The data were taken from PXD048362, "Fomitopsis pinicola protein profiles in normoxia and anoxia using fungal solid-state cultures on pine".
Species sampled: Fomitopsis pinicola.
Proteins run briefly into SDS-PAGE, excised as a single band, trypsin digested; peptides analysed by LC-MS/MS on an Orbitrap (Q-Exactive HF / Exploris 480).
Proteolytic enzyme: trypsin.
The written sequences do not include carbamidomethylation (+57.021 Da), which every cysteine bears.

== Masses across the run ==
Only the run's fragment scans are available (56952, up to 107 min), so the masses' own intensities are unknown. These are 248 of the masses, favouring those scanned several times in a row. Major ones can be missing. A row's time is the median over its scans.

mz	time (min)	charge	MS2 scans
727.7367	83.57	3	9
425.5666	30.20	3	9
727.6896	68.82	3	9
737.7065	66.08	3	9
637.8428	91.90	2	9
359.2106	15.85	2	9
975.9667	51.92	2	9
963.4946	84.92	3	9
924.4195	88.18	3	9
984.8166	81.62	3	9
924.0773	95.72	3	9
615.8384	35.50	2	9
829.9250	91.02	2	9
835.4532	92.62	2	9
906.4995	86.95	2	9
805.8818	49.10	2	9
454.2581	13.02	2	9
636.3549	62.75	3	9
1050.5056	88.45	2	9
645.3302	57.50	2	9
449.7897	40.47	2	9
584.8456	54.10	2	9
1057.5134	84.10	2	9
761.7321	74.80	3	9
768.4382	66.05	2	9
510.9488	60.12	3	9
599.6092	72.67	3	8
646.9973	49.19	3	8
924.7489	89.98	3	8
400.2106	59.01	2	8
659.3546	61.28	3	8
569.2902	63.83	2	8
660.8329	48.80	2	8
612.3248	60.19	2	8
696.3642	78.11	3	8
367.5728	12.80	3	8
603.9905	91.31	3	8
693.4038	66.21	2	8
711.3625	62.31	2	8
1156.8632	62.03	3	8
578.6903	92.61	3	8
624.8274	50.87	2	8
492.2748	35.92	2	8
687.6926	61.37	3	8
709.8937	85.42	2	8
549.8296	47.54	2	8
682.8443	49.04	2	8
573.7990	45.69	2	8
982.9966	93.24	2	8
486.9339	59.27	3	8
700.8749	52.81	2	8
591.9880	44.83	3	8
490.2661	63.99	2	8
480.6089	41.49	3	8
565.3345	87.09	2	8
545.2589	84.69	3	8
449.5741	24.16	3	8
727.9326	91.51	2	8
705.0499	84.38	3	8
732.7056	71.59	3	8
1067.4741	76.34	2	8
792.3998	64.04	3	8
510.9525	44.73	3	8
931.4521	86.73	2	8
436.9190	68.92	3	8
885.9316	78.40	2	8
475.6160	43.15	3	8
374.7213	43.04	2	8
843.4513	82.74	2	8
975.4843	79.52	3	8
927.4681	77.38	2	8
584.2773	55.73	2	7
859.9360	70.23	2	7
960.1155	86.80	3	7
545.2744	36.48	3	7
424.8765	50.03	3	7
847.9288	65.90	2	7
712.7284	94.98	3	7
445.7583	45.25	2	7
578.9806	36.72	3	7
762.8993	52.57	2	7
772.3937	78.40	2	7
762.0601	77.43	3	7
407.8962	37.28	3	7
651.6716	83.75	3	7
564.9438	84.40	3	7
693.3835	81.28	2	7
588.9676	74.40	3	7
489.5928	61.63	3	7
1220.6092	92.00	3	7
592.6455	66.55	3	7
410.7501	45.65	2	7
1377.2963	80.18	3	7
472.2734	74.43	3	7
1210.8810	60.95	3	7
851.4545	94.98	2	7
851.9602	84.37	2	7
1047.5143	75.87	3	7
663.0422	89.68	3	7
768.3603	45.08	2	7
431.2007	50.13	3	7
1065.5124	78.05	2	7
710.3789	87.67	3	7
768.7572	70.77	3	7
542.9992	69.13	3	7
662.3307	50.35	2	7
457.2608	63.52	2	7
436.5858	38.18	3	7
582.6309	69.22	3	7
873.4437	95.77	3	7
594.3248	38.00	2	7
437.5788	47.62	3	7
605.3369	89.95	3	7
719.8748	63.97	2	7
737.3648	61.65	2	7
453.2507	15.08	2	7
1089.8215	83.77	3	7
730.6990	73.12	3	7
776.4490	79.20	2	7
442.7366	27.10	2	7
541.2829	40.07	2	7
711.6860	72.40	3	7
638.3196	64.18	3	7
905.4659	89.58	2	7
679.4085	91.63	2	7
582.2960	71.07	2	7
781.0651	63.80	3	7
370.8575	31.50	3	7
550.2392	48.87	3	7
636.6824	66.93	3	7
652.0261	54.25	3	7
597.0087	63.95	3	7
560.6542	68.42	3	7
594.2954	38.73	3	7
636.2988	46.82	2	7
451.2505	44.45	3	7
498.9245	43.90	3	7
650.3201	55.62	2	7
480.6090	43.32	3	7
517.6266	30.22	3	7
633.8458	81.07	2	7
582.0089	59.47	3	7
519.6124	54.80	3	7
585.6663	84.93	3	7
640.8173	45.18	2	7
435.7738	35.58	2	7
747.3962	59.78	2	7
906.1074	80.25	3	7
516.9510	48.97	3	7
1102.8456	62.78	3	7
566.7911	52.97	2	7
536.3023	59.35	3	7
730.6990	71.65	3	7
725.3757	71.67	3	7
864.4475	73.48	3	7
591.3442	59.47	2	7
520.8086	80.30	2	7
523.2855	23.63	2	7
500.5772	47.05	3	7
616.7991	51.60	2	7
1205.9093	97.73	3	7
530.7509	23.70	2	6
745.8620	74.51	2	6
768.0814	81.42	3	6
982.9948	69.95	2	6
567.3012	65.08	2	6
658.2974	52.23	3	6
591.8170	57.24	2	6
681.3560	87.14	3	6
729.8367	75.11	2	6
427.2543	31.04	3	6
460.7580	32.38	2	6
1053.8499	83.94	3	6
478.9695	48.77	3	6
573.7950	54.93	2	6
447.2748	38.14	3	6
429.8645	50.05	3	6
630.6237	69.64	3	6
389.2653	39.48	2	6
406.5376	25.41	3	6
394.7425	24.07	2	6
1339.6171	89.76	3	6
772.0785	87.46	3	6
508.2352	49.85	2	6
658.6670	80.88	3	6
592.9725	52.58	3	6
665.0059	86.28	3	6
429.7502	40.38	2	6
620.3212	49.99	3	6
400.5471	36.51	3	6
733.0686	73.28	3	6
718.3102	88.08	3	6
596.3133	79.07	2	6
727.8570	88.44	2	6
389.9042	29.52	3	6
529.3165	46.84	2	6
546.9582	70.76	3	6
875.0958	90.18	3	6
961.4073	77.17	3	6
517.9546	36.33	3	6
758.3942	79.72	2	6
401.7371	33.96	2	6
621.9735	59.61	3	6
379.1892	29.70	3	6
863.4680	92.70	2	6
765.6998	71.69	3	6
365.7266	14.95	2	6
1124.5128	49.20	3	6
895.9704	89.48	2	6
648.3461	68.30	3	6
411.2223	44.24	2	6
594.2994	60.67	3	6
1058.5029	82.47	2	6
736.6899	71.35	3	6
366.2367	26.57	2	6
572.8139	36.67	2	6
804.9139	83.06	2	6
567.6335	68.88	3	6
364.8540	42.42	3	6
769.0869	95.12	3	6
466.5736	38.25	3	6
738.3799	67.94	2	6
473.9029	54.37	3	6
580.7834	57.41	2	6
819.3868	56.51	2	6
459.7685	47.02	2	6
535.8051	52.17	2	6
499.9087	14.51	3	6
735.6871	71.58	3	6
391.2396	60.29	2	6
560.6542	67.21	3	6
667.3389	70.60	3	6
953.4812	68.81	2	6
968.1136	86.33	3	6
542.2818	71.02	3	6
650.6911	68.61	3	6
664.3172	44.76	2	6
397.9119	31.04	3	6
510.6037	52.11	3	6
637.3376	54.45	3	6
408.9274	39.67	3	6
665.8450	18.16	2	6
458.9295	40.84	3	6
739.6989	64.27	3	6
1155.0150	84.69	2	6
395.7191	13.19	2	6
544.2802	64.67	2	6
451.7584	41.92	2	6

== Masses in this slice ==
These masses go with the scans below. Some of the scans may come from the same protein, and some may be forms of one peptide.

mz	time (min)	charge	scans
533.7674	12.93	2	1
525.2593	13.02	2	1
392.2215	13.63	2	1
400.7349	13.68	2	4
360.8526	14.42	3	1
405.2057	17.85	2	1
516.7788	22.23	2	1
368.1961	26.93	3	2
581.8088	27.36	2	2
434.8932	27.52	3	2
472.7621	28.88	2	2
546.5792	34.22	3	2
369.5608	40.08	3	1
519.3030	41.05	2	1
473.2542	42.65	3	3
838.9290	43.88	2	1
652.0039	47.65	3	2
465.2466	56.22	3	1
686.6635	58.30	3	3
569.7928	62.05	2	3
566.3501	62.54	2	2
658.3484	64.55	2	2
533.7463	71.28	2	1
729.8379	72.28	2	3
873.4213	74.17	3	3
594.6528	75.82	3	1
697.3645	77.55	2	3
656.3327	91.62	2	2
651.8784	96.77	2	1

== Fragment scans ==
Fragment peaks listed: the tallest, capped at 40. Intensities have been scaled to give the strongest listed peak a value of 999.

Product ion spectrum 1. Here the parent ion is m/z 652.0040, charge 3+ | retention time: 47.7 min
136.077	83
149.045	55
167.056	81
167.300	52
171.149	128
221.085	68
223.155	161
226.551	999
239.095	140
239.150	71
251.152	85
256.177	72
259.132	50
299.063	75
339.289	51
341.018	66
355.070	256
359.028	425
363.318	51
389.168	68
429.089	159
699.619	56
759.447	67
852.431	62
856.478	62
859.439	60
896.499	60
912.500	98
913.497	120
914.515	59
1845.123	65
Peak labels:
| m/z | ion |
|---|---|
| 759.447 | y6 |
| 896.499 | y7 +H |
| 852.431 | y14++ |
| 251.152 | b2 +HI |
| 223.155 | a2 |
| 136.077 | imm Y |
Ranking:
- HILCSGQVYHTLLQER 60%
- none of these 40%

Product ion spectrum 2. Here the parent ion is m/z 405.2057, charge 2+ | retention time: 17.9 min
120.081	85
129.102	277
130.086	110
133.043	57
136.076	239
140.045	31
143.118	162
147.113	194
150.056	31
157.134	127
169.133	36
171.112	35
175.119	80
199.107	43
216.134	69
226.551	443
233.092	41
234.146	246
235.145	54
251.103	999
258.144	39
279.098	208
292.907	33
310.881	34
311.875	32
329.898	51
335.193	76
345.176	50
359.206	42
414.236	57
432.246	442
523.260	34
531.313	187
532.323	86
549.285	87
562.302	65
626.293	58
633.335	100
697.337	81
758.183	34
Peak labels:
| m/z | ion |
|---|---|
| 147.113 | y1 +K |
| 234.146 | y2 +S |
| 335.193 | y3 +T |
| 432.246 | y4 +P |
| 531.313 | y5 +V |
| 279.098 | b2 +DY |
| 129.102 | y1-H2O |
| 130.086 | y1-NH3 |
| 216.134 | y2-H2O |
| 414.236 | y4-H2O |
| 251.103 | a2 |
| 171.112 | internal PT-CO |
| 199.107 | internal PT |
| 136.076 | imm Y |
Ranking:
- DYVPTSK 99%

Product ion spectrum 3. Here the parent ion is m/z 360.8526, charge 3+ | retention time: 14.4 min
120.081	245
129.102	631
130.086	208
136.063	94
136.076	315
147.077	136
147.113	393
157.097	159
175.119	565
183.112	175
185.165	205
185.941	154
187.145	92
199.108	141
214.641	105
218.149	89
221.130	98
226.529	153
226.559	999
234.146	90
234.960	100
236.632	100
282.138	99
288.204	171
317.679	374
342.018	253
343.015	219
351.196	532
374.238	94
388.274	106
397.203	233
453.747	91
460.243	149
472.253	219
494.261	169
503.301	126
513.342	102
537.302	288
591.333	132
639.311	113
Peak labels:
| m/z | ion |
|---|---|
| 175.119 | y1 +R |
| 214.641 | y3++ +RP |
| 397.203 | y6++ +YSD |
| 453.747 | y7++ +I |
| 147.077 | a2 |
| 136.076 | imm Y |
Ranking:
- SSIYSDRPR 45%
- none of these 55%

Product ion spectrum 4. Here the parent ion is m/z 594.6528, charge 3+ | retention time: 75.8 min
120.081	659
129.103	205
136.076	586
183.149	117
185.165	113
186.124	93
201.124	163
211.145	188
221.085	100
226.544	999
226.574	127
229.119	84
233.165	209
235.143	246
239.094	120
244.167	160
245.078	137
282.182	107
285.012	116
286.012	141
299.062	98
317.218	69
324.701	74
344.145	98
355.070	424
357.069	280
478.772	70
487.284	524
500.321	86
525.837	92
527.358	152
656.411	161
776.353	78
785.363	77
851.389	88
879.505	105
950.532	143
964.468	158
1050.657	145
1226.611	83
Peak labels:
| m/z | ion |
|---|---|
| 317.218 | y3 +GLK |
| 527.358 | y5 +PL |
| 879.505 | y8 +SQH |
| 950.532 | y9 +A |
| 129.103 | y1-H2O |
| 233.165 | a2 |
| 120.081 | imm F |
Ranking:
- FLDLDEVASQHPLGLK 90%

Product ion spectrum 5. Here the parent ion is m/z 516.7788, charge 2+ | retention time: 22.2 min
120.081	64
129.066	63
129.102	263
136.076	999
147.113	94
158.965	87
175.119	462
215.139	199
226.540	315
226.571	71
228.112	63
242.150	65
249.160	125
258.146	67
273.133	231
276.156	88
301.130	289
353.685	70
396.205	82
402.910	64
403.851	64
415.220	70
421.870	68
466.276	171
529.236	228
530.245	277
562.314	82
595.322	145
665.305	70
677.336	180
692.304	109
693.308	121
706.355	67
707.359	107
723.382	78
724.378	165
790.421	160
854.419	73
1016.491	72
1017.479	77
Peak labels:
| m/z | ion |
|---|---|
| 175.119 | y1 +R |
| 562.314 | y4 +VCK |
| 677.336 | y5 +D |
| 790.421 | y6 +I |
| 215.139 | a2 |
Ranking:
- EIIDVCKR 99%
Another precursor seems to contribute: HYIDYEQEYKR/3 at m/z 515.24, with b2 301.130, y3 466.276, y4 595.322, b5 692.304, y5 723.382

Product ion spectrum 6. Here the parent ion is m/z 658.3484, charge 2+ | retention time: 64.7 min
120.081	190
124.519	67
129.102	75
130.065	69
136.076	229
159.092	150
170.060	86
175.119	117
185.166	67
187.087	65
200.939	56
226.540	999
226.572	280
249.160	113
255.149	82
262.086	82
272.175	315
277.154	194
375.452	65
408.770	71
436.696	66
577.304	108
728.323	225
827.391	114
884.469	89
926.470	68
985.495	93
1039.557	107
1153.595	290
Peak labels:
| m/z | ion |
|---|---|
| 175.119 | y1 +R |
| 272.175 | y2 +P |
| 728.323 | y6 |
| 827.391 | y7 +V |
| 926.470 | y8 +V |
| 1039.557 | y9 +L |
| 277.154 | b2 +YL |
| 255.149 | y2-NH3 |
| 249.160 | a2 |
| 136.076 | imm Y |
Ranking:
- YLLVVPDDEPR 99%

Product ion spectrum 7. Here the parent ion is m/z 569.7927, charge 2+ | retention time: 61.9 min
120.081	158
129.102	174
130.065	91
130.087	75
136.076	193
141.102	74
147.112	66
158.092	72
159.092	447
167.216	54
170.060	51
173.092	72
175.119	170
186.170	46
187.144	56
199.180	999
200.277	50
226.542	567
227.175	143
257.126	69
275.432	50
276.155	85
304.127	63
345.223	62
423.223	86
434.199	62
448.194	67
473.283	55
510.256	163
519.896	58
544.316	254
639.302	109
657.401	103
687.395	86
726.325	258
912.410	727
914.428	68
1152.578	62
Peak labels:
| m/z | ion |
|---|---|
| 147.112 | y1 +K |
| 276.155 | y2 +E |
| 423.223 | y3 +F |
| 510.256 | y4 +S |
| 639.302 | y5 +E |
| 726.325 | y6 +S |
| 912.410 | y7 +W |
| 227.175 | b2 +LI |
| 129.102 | y1-H2O |
| 130.087 | y1-NH3 |
| 448.194 | y7-NH3++ |
| 199.180 | a2 |
| 120.081 | imm F |
| 159.092 | imm W |
Ranking:
- LIWSESFEK 99%
Another precursor seems to contribute: EAVNAAYETTLAQGLR/3 at m/z 569.63, with y1 175.119, y3 345.223, y4 473.283, y5 544.316, y6 657.401

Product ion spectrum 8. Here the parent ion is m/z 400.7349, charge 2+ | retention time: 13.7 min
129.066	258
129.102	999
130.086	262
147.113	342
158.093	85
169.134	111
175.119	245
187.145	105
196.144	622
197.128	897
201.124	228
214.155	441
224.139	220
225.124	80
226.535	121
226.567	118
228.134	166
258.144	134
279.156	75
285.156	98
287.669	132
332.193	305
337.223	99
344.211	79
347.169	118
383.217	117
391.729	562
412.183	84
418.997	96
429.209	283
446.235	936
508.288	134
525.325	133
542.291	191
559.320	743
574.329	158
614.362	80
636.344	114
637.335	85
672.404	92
Peak labels:
| m/z | ion |
|---|---|
| 147.113 | y1 +K |
| 332.193 | y3 +GQ |
| 446.235 | y4 +N |
| 559.320 | y5 +L |
| 672.404 | y6 +I |
| 129.102 | y1-H2O |
| 130.086 | y1-NH3 |
| 258.144 | y2-NH3 |
| 429.209 | y4-NH3 |
| 542.291 | y5-NH3 |
| 224.139 | b2-H2O |
| 225.124 | b2-NH3 |
| 337.223 | b3-H2O |
| 508.288 | b5-H2O |
| 636.344 | b6-H2O |
| 637.335 | b6-NH3 |
| 214.155 | a2 |
| 391.729 | parent-H2O++ |
| 228.134 | internal LN |
| 285.156 | internal LNG |
Ranking:
- QILNGQK 99%

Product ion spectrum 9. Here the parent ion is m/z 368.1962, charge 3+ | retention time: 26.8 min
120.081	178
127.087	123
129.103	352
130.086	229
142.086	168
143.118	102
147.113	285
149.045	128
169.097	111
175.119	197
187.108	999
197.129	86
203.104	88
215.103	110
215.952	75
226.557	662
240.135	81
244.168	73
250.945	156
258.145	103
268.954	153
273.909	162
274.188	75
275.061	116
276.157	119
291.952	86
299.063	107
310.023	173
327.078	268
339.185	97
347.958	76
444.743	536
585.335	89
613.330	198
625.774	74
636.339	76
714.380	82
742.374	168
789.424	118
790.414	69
Peak labels:
| m/z | ion |
|---|---|
| 147.113 | y1 +K |
| 276.157 | y2 +E |
| 203.104 | y3++ +E |
| 789.424 | y6 +DRL |
| 444.743 | y7++ +V |
| 215.103 | b2 +DV |
| 129.103 | y1-H2O |
| 130.086 | y1-NH3 |
| 258.145 | y2-H2O |
| 187.108 | a2 |
Ranking:
- DVVDRLEEK 99%

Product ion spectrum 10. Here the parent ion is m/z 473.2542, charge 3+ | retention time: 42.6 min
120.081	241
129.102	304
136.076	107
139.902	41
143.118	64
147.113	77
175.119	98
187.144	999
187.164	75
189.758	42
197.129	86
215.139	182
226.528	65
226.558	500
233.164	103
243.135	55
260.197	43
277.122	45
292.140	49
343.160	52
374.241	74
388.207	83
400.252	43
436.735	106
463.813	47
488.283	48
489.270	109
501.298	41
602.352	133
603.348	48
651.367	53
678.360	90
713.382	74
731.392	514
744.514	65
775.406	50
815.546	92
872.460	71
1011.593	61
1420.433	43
Peak labels:
| m/z | ion |
|---|---|
| 147.113 | y1 +K |
| 678.360 | y5 |
| 775.406 | y6 +P |
| 388.207 | y6++ |
| 872.460 | y7 +P |
| 436.735 | y7++ |
| 129.102 | y1-H2O |
| 233.164 | a2 |
| 120.081 | imm F |
| 136.076 | imm Y |
Ranking:
- LFEGVPPPYDRK 90%

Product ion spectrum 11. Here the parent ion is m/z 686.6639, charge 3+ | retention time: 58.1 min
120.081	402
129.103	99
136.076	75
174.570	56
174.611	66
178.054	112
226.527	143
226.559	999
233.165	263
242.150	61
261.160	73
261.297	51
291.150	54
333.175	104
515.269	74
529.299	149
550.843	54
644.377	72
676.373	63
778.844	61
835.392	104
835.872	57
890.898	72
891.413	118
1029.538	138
Peak labels:
| m/z | ion |
|---|---|
| 333.175 | y3 +GEK |
| 529.299 | y5 +PV |
| 676.373 | y6 +F |
| 1029.538 | y9 +PQQ |
| 515.269 | y9++ |
| 778.844 | y13++ |
| 835.392 | y14++ +L |
| 261.160 | b2 +FL |
| 129.103 | y1-H2O |
| 890.898 | y15-NH3++ |
| 233.165 | a2 |
| 242.150 | internal LQ |
| 120.081 | imm F |
Ranking:
- FLQLCDDHPQQFPVGEK 90%

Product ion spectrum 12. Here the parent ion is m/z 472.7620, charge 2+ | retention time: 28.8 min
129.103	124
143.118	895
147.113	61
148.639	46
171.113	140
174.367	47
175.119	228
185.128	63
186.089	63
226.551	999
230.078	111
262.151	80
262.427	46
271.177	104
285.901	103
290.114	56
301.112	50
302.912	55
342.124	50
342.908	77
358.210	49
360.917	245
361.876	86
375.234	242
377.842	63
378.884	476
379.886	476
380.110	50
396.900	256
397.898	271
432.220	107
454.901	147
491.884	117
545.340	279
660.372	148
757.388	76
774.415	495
Peak labels:
| m/z | ion |
|---|---|
| 175.119 | y1 +R |
| 262.151 | y2 +S |
| 375.234 | y3 +I |
| 545.340 | y5 +AV |
| 660.372 | y6 +D |
| 774.415 | y7 +N |
| 171.113 | b2 +GI |
| 358.210 | y3-NH3 |
| 757.388 | y7-NH3 |
| 143.118 | a2 |
| 301.112 | internal NDA |
Ranking:
- GINDAVISR 99%

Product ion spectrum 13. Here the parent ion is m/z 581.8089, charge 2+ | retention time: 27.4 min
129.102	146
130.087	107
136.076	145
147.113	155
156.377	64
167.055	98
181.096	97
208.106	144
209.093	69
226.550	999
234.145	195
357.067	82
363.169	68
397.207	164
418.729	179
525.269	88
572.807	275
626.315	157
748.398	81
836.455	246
Peak labels:
| m/z | ion |
|---|---|
| 147.113 | y1 +K |
| 234.145 | y2 +S |
| 397.207 | y3 +Y |
| 525.269 | y4 +Q |
| 626.315 | y5 +T |
| 836.455 | y7 +PL |
| 418.729 | y7++ |
| 129.102 | y1-H2O |
| 130.087 | y1-NH3 |
| 208.106 | b2-H2O |
| 209.093 | b2-NH3 |
| 748.398 | b7-H2O |
| 572.807 | parent-H2O++ |
| 136.076 | imm Y |
Ranking:
- QPTPLTQYSK 99%

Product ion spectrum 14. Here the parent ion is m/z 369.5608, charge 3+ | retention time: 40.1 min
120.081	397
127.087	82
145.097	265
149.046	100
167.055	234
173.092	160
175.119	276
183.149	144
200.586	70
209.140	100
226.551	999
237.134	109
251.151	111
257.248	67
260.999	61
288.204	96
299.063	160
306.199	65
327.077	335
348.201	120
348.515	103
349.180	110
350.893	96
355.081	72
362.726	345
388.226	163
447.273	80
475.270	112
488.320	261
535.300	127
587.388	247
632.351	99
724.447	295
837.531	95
Peak labels:
| m/z | ion |
|---|---|
| 175.119 | y1 +R |
| 288.204 | y2 +L |
| 488.320 | y4 +SI |
| 587.388 | y5 +V |
| 724.447 | y6 +H |
| 362.726 | y6++ |
| 837.531 | y7 +L |
| 173.092 | b2 +AT |
| 145.097 | a2 |
| 348.201 | internal PLH |
| 447.273 | internal PLHV |
Ranking:
- ATPLHVSILR 99%

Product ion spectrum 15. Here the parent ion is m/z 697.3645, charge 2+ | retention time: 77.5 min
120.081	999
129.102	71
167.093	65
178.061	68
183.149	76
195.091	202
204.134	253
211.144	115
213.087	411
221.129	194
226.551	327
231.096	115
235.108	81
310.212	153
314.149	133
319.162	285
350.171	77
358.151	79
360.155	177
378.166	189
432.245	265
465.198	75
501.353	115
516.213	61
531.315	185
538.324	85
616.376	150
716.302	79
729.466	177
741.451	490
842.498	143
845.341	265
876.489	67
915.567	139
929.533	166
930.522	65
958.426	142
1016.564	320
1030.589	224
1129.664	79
Peak labels:
| m/z | ion |
|---|---|
| 204.134 | y2 +GK |
| 319.162 | y3 +D |
| 432.245 | y4 +I |
| 531.315 | y5 +V |
| 741.451 | y7 +PI |
| 842.498 | y8 +T |
| 929.533 | y9 +S |
| 1016.564 | y10 +S |
| 231.096 | b2 +[Acetyl]-ST |
| 378.166 | b3 +F |
| 465.198 | b4 +S |
| 129.102 | y1-H2O |
| 213.087 | b2-H2O |
| 360.155 | b3-H2O |
| 350.171 | a3 |
| 183.149 | internal PI-CO |
| 211.144 | internal PI |
| 235.108 | internal FS |
| 310.212 | internal PIV |
| 538.324 | internal PIVID |
| 120.081 | imm F |
Ranking:
- [Acetyl]-STFSSTPIVIDGK 99%
Another precursor seems to contribute: GHYTEGAELVDSVLDVVRK/3 at m/z 696.36, with b3 358.151, y4 501.353, y5 616.376, b7 716.302, y6 729.466, b8 845.341, y8 915.567, b9 958.426, y9 1030.589, y10 1129.664

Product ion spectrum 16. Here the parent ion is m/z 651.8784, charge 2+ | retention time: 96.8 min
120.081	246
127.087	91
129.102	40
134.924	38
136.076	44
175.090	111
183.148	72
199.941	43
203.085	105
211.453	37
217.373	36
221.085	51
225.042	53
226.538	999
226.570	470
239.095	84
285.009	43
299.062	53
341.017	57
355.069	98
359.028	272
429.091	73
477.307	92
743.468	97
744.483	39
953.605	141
Peak labels:
| m/z | ion |
|---|---|
| 743.468 | y7 |
| 953.605 | y9 +PL |
| 477.307 | y9++ |
| 203.085 | b2 +AM |
| 129.102 | y1-H2O |
| 175.090 | a2 |
| 120.081 | imm F |
Ranking:
- AMFPLALEVLAK 90%

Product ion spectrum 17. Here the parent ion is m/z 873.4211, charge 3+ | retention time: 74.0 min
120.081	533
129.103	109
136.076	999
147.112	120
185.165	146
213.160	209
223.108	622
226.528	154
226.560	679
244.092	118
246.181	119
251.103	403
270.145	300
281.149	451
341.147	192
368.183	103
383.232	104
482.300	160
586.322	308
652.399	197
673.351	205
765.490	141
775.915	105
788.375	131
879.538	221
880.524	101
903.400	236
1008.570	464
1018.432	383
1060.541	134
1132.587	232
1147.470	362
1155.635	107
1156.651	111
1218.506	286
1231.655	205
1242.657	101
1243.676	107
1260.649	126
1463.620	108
Peak labels:
| m/z | ion |
|---|---|
| 147.112 | y1 +K |
| 246.181 | y2 +V |
| 586.322 | y6 |
| 673.351 | y7 +S |
| 788.375 | y8 +D |
| 903.400 | y9 +D |
| 1018.432 | y10 +D |
| 1147.470 | y11 +E |
| 1218.506 | y12 +A |
| 1463.620 | y15 +SGT |
| 652.399 | b6 |
| 765.490 | b7 +L |
| 879.538 | b8 +N |
| 1008.570 | b9 +E |
| 1155.635 | b10 +F |
| 1242.657 | b11 +S |
| 129.103 | y1-H2O |
| 244.092 | internal NE |
| 341.147 | internal PAGD |
| 120.081 | imm F |
Ranking:
- KPIEAILNEFSGTAEDDDSPAGDVK 99%

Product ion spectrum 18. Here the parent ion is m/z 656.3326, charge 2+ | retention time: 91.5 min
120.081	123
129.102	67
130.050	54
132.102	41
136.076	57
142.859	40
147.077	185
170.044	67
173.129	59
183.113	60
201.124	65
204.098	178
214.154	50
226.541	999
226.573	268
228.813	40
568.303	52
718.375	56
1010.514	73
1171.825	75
Peak labels:
| m/z | ion |
|---|---|
| 147.077 | y1 +Q |
| 204.098 | y2 +G |
| 718.375 | b6 |
| 130.050 | y1-NH3 |
| 214.154 | a2 |
| 120.081 | imm F |
| 136.076 | imm Y |
Ranking:
- QIEAYLATAFGQ 90%

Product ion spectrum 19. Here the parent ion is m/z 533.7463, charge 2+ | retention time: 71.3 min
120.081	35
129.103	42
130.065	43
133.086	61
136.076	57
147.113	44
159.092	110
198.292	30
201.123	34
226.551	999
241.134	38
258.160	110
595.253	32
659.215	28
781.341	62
Peak labels:
| m/z | ion |
|---|---|
| 147.113 | y1 +K |
| 595.253 | y5 |
| 781.341 | y6 +W |
| 129.103 | y1-H2O |
| 258.160 | a2 |
| 159.092 | imm W |
Ranking:
- WVWGMMEK 90%

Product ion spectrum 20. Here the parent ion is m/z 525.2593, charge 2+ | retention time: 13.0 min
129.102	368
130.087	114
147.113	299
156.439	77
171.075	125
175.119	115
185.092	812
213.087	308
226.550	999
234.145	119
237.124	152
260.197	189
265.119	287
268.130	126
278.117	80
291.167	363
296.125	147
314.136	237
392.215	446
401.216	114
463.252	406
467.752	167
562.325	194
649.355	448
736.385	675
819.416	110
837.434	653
Peak labels:
| m/z | ion |
|---|---|
| 147.113 | y1 +K |
| 234.145 | y2 +S |
| 291.167 | y3 +G |
| 392.215 | y4 +T |
| 463.252 | y5 +A |
| 562.325 | y6 +V |
| 649.355 | y7 +S |
| 736.385 | y8 +S |
| 837.434 | y9 +T |
| 467.752 | y10++ +P |
| 213.087 | b2 +DP |
| 314.136 | b3 +T |
| 129.102 | y1-H2O |
| 130.087 | y1-NH3 |
| 819.416 | y9-H2O |
| 296.125 | b3-H2O |
| 185.092 | a2 |
Ranking:
- DPTSSVATGSK 99%

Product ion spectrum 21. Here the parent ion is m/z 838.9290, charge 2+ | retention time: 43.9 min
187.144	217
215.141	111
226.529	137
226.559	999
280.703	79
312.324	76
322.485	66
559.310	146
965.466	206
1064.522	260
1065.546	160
Peak labels:
| m/z | ion |
|---|---|
| 559.310 | y5 |
| 965.466 | y8 +YEN |
| 1064.522 | y9 +V |
| 215.141 | b2 +TL |
| 187.144 | a2 |
Ranking:
- TLGQNVVYENPSVEK 90%

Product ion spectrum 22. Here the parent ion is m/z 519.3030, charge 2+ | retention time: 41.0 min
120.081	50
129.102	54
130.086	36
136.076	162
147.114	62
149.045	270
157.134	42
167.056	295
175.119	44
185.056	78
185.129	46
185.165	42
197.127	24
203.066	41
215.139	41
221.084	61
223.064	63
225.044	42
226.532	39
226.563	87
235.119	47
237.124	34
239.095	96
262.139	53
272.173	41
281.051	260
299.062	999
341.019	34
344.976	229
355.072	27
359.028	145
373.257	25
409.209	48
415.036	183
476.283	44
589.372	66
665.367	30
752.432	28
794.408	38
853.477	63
Peak labels:
| m/z | ion |
|---|---|
| 175.119 | y1 +R |
| 476.283 | y4 +TTV |
| 589.372 | y5 +I |
| 752.432 | y6 +Y |
| 853.477 | y7 +T |
| 185.129 | b2 +LA |
| 157.134 | a2 |
| 136.076 | imm Y |
Ranking:
- LATYITTVR 90%

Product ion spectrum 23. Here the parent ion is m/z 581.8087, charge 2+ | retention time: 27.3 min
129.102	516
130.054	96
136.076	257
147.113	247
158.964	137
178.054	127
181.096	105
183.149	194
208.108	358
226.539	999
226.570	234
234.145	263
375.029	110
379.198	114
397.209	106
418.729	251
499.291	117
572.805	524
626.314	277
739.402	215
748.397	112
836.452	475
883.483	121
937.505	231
Same precursor as scan 13 and at about the same time. Recurring here: that scan's y1, y2, y3, y5, y7 and y7++.
Peak labels:
| m/z | ion |
|---|---|
| 147.113 | y1 +K |
| 234.145 | y2 +S |
| 397.209 | y3 +Y |
| 626.314 | y5 +TQ |
| 739.402 | y6 +L |
| 836.452 | y7 +P |
| 418.729 | y7++ |
| 937.505 | y8 +T |
| 129.102 | y1-H2O |
| 379.198 | y3-H2O |
| 208.108 | b2-H2O |
| 748.397 | b7-H2O |
| 572.805 | parent-H2O++ |
| 136.076 | imm Y |
Ranking:
- QPTPLTQYSK 99%

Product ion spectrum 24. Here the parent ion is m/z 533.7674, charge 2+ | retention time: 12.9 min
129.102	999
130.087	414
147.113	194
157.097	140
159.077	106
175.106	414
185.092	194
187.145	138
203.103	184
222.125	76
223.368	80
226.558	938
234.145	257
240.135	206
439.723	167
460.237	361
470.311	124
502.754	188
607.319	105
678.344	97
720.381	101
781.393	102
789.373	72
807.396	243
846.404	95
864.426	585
Peak labels:
| m/z | ion |
|---|---|
| 147.113 | y1 +K |
| 720.381 | y6 |
| 807.396 | y7 +S |
| 864.426 | y8 +G |
| 203.103 | b2 +TT |
| 129.102 | y1-H2O |
| 130.087 | y1-NH3 |
| 846.404 | y8-H2O |
| 185.092 | b2-H2O |
| 175.106 | a2 |
Ranking:
- TTGSTEETLK 90%

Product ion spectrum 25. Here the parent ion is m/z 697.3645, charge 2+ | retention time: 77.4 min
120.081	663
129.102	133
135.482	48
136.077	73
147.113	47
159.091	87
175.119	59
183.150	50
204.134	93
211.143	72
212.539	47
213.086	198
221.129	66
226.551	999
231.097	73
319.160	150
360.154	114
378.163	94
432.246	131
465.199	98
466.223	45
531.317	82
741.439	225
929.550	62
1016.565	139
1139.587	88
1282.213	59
Same precursor as scan 15 and at about the same time. Recurring here: that scan's b3, b4, y2, y3, y4, y5, y7 and y10.
Peak labels:
| m/z | ion |
|---|---|
| 147.113 | y1 +K |
| 204.134 | y2 +G |
| 319.160 | y3 +D |
| 432.246 | y4 +I |
| 531.317 | y5 +V |
| 741.439 | y7 +PI |
| 1016.565 | y10 +SST |
| 231.097 | b2 +[Acetyl]-ST |
| 378.163 | b3 +F |
| 465.199 | b4 +S |
| 129.102 | y1-H2O |
| 213.086 | b2-H2O |
| 360.154 | b3-H2O |
| 183.150 | internal PI-CO |
| 211.143 | internal PI |
| 120.081 | imm F |
Ranking:
- [Acetyl]-STFSSTPIVIDGK 99%

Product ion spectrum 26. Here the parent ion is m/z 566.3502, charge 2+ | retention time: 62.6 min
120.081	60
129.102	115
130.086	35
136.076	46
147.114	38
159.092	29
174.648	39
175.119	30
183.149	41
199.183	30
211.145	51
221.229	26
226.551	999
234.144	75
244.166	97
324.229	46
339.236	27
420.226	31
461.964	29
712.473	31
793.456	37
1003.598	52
Peak labels:
| m/z | ion |
|---|---|
| 147.114 | y1 +K |
| 234.144 | y2 +S |
| 420.226 | y3 +W |
| 793.456 | y6 +IIF |
| 1003.598 | y8 +PL |
| 339.236 | b3 +KPL |
| 712.473 | b6 +IIF |
| 129.102 | y1-H2O |
| 130.086 | y1-NH3 |
| 324.229 | internal PLI |
| 120.081 | imm F |
| 159.092 | imm W |
Ranking:
- KPLIIFWSK 99%

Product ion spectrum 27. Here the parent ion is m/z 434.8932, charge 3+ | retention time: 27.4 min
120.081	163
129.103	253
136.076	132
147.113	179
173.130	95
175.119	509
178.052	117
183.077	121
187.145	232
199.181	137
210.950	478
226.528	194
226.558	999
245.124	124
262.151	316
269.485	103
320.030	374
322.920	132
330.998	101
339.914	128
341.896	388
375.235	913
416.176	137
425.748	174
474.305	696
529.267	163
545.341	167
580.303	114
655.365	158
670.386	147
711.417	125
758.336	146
Relative to scan 12, the neutral mass is about 358.15 Da heavier. Shared peaks include scan 12's y1, y2, y3 and y5. Shifted by that mass: that scan's b2 to 529.267 (b5 here).
Peak labels:
| m/z | ion |
|---|---|
| 175.119 | y1 +R |
| 262.151 | y2 +S |
| 375.235 | y3 +I |
| 474.305 | y4 +V |
| 545.341 | y5 +A |
| 416.176 | b4 |
| 529.267 | b5 +I |
| 758.336 | b7 +ND |
| 245.124 | y2-NH3 |
Ranking:
- DDKGINDAVISR 99%

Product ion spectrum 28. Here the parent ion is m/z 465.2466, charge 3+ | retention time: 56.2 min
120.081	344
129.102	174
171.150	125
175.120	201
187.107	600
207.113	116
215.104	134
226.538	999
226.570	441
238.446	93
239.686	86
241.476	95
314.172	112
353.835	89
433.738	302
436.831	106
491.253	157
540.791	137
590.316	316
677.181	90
Peak labels:
| m/z | ion |
|---|---|
| 175.120 | y1 +R |
| 433.738 | y6++ |
| 491.253 | y7++ +D |
| 540.791 | y8++ +V |
| 590.316 | y9++ +V |
| 215.104 | b2 +DV |
| 314.172 | b3 +V |
| 187.107 | a2 |
Ranking:
- DVVVDIVCYRR 99%

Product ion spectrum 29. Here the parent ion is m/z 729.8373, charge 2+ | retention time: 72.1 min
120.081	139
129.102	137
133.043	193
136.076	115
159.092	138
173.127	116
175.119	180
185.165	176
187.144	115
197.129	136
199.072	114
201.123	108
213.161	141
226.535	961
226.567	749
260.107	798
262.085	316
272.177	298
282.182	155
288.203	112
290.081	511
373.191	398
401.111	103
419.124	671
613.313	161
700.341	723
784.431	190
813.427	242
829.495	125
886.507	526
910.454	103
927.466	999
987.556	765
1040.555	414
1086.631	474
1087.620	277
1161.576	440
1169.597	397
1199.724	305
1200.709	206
Peak labels:
| m/z | ion |
|---|---|
| 175.119 | y1 +R |
| 613.313 | y5 |
| 700.341 | y6 +S |
| 813.427 | y7 +I |
| 927.466 | y8 +N |
| 1040.555 | y9 +I |
| 1169.597 | y10 +E |
| 290.081 | b2 +CE |
| 419.124 | b3 +E |
| 401.111 | b3-H2O |
| 133.043 | a1 |
| 262.085 | a2 |
| 120.081 | imm F |
Ranking:
- CEEINISGSFFR 99%
Another precursor seems to contribute: VCIVTGVGSLAGIGR/2 at m/z 729.91, with b2 260.107, b3 373.191, y9 829.495, y10 886.507, y11 987.556, y12 1086.631

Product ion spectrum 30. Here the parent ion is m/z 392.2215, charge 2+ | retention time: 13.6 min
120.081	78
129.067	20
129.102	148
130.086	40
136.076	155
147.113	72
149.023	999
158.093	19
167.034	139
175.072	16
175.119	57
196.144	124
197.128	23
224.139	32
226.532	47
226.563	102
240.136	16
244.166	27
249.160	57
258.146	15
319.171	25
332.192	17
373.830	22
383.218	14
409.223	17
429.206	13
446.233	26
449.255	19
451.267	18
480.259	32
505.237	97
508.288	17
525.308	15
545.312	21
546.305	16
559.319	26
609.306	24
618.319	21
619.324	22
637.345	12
Against scan 8, the neutral mass is about 17.03 Da lighter. Shared peaks include that scan's y1, y3, y4 and y5.
Peak labels:
| m/z | ion |
|---|---|
| 147.113 | y1 +K |
| 332.192 | y3 +GQ |
| 446.233 | y4 +N |
| 559.319 | y5 +L |
| 129.102 | y1-H2O |
| 130.086 | y1-NH3 |
| 258.146 | y2-NH3 |
| 429.206 | y4-NH3 |
| 619.324 | b6-H2O |
| 197.128 | a2 |
| 383.218 | parent-H2O++ |
Ranking:
- [Gln->pyro-Glu]-QILNGQK 90%

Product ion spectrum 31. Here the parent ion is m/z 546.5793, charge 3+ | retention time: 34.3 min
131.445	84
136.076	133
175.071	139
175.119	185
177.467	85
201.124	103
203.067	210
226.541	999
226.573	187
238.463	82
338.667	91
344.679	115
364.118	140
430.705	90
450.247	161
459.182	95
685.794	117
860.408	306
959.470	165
Peak labels:
| m/z | ion |
|---|---|
| 175.119 | y1 +R |
| 450.247 | y3 +FQ |
| 344.679 | y5++ +TH |
| 860.408 | y7 +GD |
| 430.705 | y7++ |
| 959.470 | y8 +V |
| 203.067 | b2 +SD |
| 175.071 | a2 |
| 364.118 | internal SEM[Oxidation] |
Ranking:
- SDLSEM[Oxidation]VGDTHFQR 90%

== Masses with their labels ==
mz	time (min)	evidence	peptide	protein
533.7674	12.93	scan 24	TTGSTEETLK	2-oxoglutarate dehydrogenase, mitochondrial (S8FDL0)
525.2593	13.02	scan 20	DPTSSVATGSK	2-oxoglutarate dehydrogenase, mitochondrial (S8FDL0)
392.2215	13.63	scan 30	[Gln->pyro-Glu]-QILNGQK	60S ribosomal protein L13a (S8G0M7)
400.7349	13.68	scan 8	QILNGQK	60S ribosomal protein L13a (S8G0M7)
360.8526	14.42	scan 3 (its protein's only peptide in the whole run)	SSIYSDRPR (only a guess)	Cytochrome P450 (S8ETB1), if the peptide is right (rests on one peptide)
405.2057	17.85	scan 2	DYVPTSK	2-oxoglutarate dehydrogenase, mitochondrial (S8FDL0)
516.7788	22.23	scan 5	EIIDVCKR	2-oxoglutarate dehydrogenase, mitochondrial (S8FDL0)
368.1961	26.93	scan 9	DVVDRLEEK	60S ribosomal protein L13a (S8G0M7)
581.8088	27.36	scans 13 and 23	QPTPLTQYSK	2-oxoglutarate dehydrogenase, mitochondrial (S8FDL0)
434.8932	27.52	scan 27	DDKGINDAVISR	2-oxoglutarate dehydrogenase, mitochondrial (S8FDL0)
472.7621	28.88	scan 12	GINDAVISR	2-oxoglutarate dehydrogenase, mitochondrial (S8FDL0)
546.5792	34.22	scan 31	SDLSEM[Oxidation]VGDTHFQR	2-oxoglutarate dehydrogenase, mitochondrial (S8FDL0)
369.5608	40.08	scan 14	ATPLHVSILR	Carrier domain-containing protein (S8E041)
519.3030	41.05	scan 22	LATYITTVR	Carrier domain-containing protein (S8E041)
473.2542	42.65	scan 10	LFEGVPPPYDRK	60S ribosomal protein L13a (S8G0M7)
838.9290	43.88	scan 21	TLGQNVVYENPSVEK	Carrier domain-containing protein (S8E041)
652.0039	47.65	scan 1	HILCSGQVYHTLLQER (uncertain)	2-oxoglutarate dehydrogenase, mitochondrial (S8FDL0), if the peptide is right
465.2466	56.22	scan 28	DVVVDIVCYRR	2-oxoglutarate dehydrogenase, mitochondrial (S8FDL0)
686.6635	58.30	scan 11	FLQLCDDHPQQFPVGEK	2-oxoglutarate dehydrogenase, mitochondrial (S8FDL0)
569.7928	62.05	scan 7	LIWSESFEK	2-oxoglutarate dehydrogenase, mitochondrial (S8FDL0)
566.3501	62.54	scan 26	KPLIIFWSK	2-oxoglutarate dehydrogenase, mitochondrial (S8FDL0)
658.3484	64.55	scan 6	YLLVVPDDEPR	MoaB/Mog domain-containing protein (S8E1X7)
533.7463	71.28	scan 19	WVWGMMEK	2-oxoglutarate dehydrogenase, mitochondrial (S8FDL0)
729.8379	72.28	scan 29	CEEINISGSFFR	60S ribosomal protein L13a (S8G0M7)
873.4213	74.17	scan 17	KPIEAILNEFSGTAEDDDSPAGDVK	2-oxoglutarate dehydrogenase, mitochondrial (S8FDL0)
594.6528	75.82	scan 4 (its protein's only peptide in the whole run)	FLDLDEVASQHPLGLK	Rhodanese domain-containing protein (S8EG88) (rests on one peptide)
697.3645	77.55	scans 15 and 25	[Acetyl]-STFSSTPIVIDGK	60S ribosomal protein L13a (S8G0M7)
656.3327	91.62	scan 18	QIEAYLATAFGQ	2-oxoglutarate dehydrogenase, mitochondrial (S8FDL0)
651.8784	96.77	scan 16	AMFPLALEVLAK	Uncharacterized protein (S8FLH8)

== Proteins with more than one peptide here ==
- Scans 2, 5, 7, 11, 12, 13, 17, 18, 19, 20, 23, 24, 26, 27, 28 and 31: 15 peptides of 2-oxoglutarate dehydrogenase, mitochondrial (FOMPIDRAFT_130544, S8FDL0, Fomitopsis schrenkii). These scans cover residues 191-198, 244-252, 310-334, 486-496, 519-528, 547-554, 561-567, 592-601, 783-799, 834-842, 852-865, 900-911, 976-986 and 992-1003 of its 1003 residues. Scan 1 may belong here too.
- Scans 8, 9, 10, 15, 25, 29 and 30: 5 peptides of 60S ribosomal protein L13a (FOMPIDRAFT_1022092, S8G0M7, Fomitopsis schrenkii). These scans cover residues 2-14, 28-34, 40-51, 107-118 and 154-162 of its 200 residues.
- Scans 14, 21 and 22: 3 peptides of Carrier domain-containing protein (FOMPIDRAFT_142780, S8E041, Fomitopsis schrenkii). These scans cover residues 607-630 and 855-864 of its 1040 residues.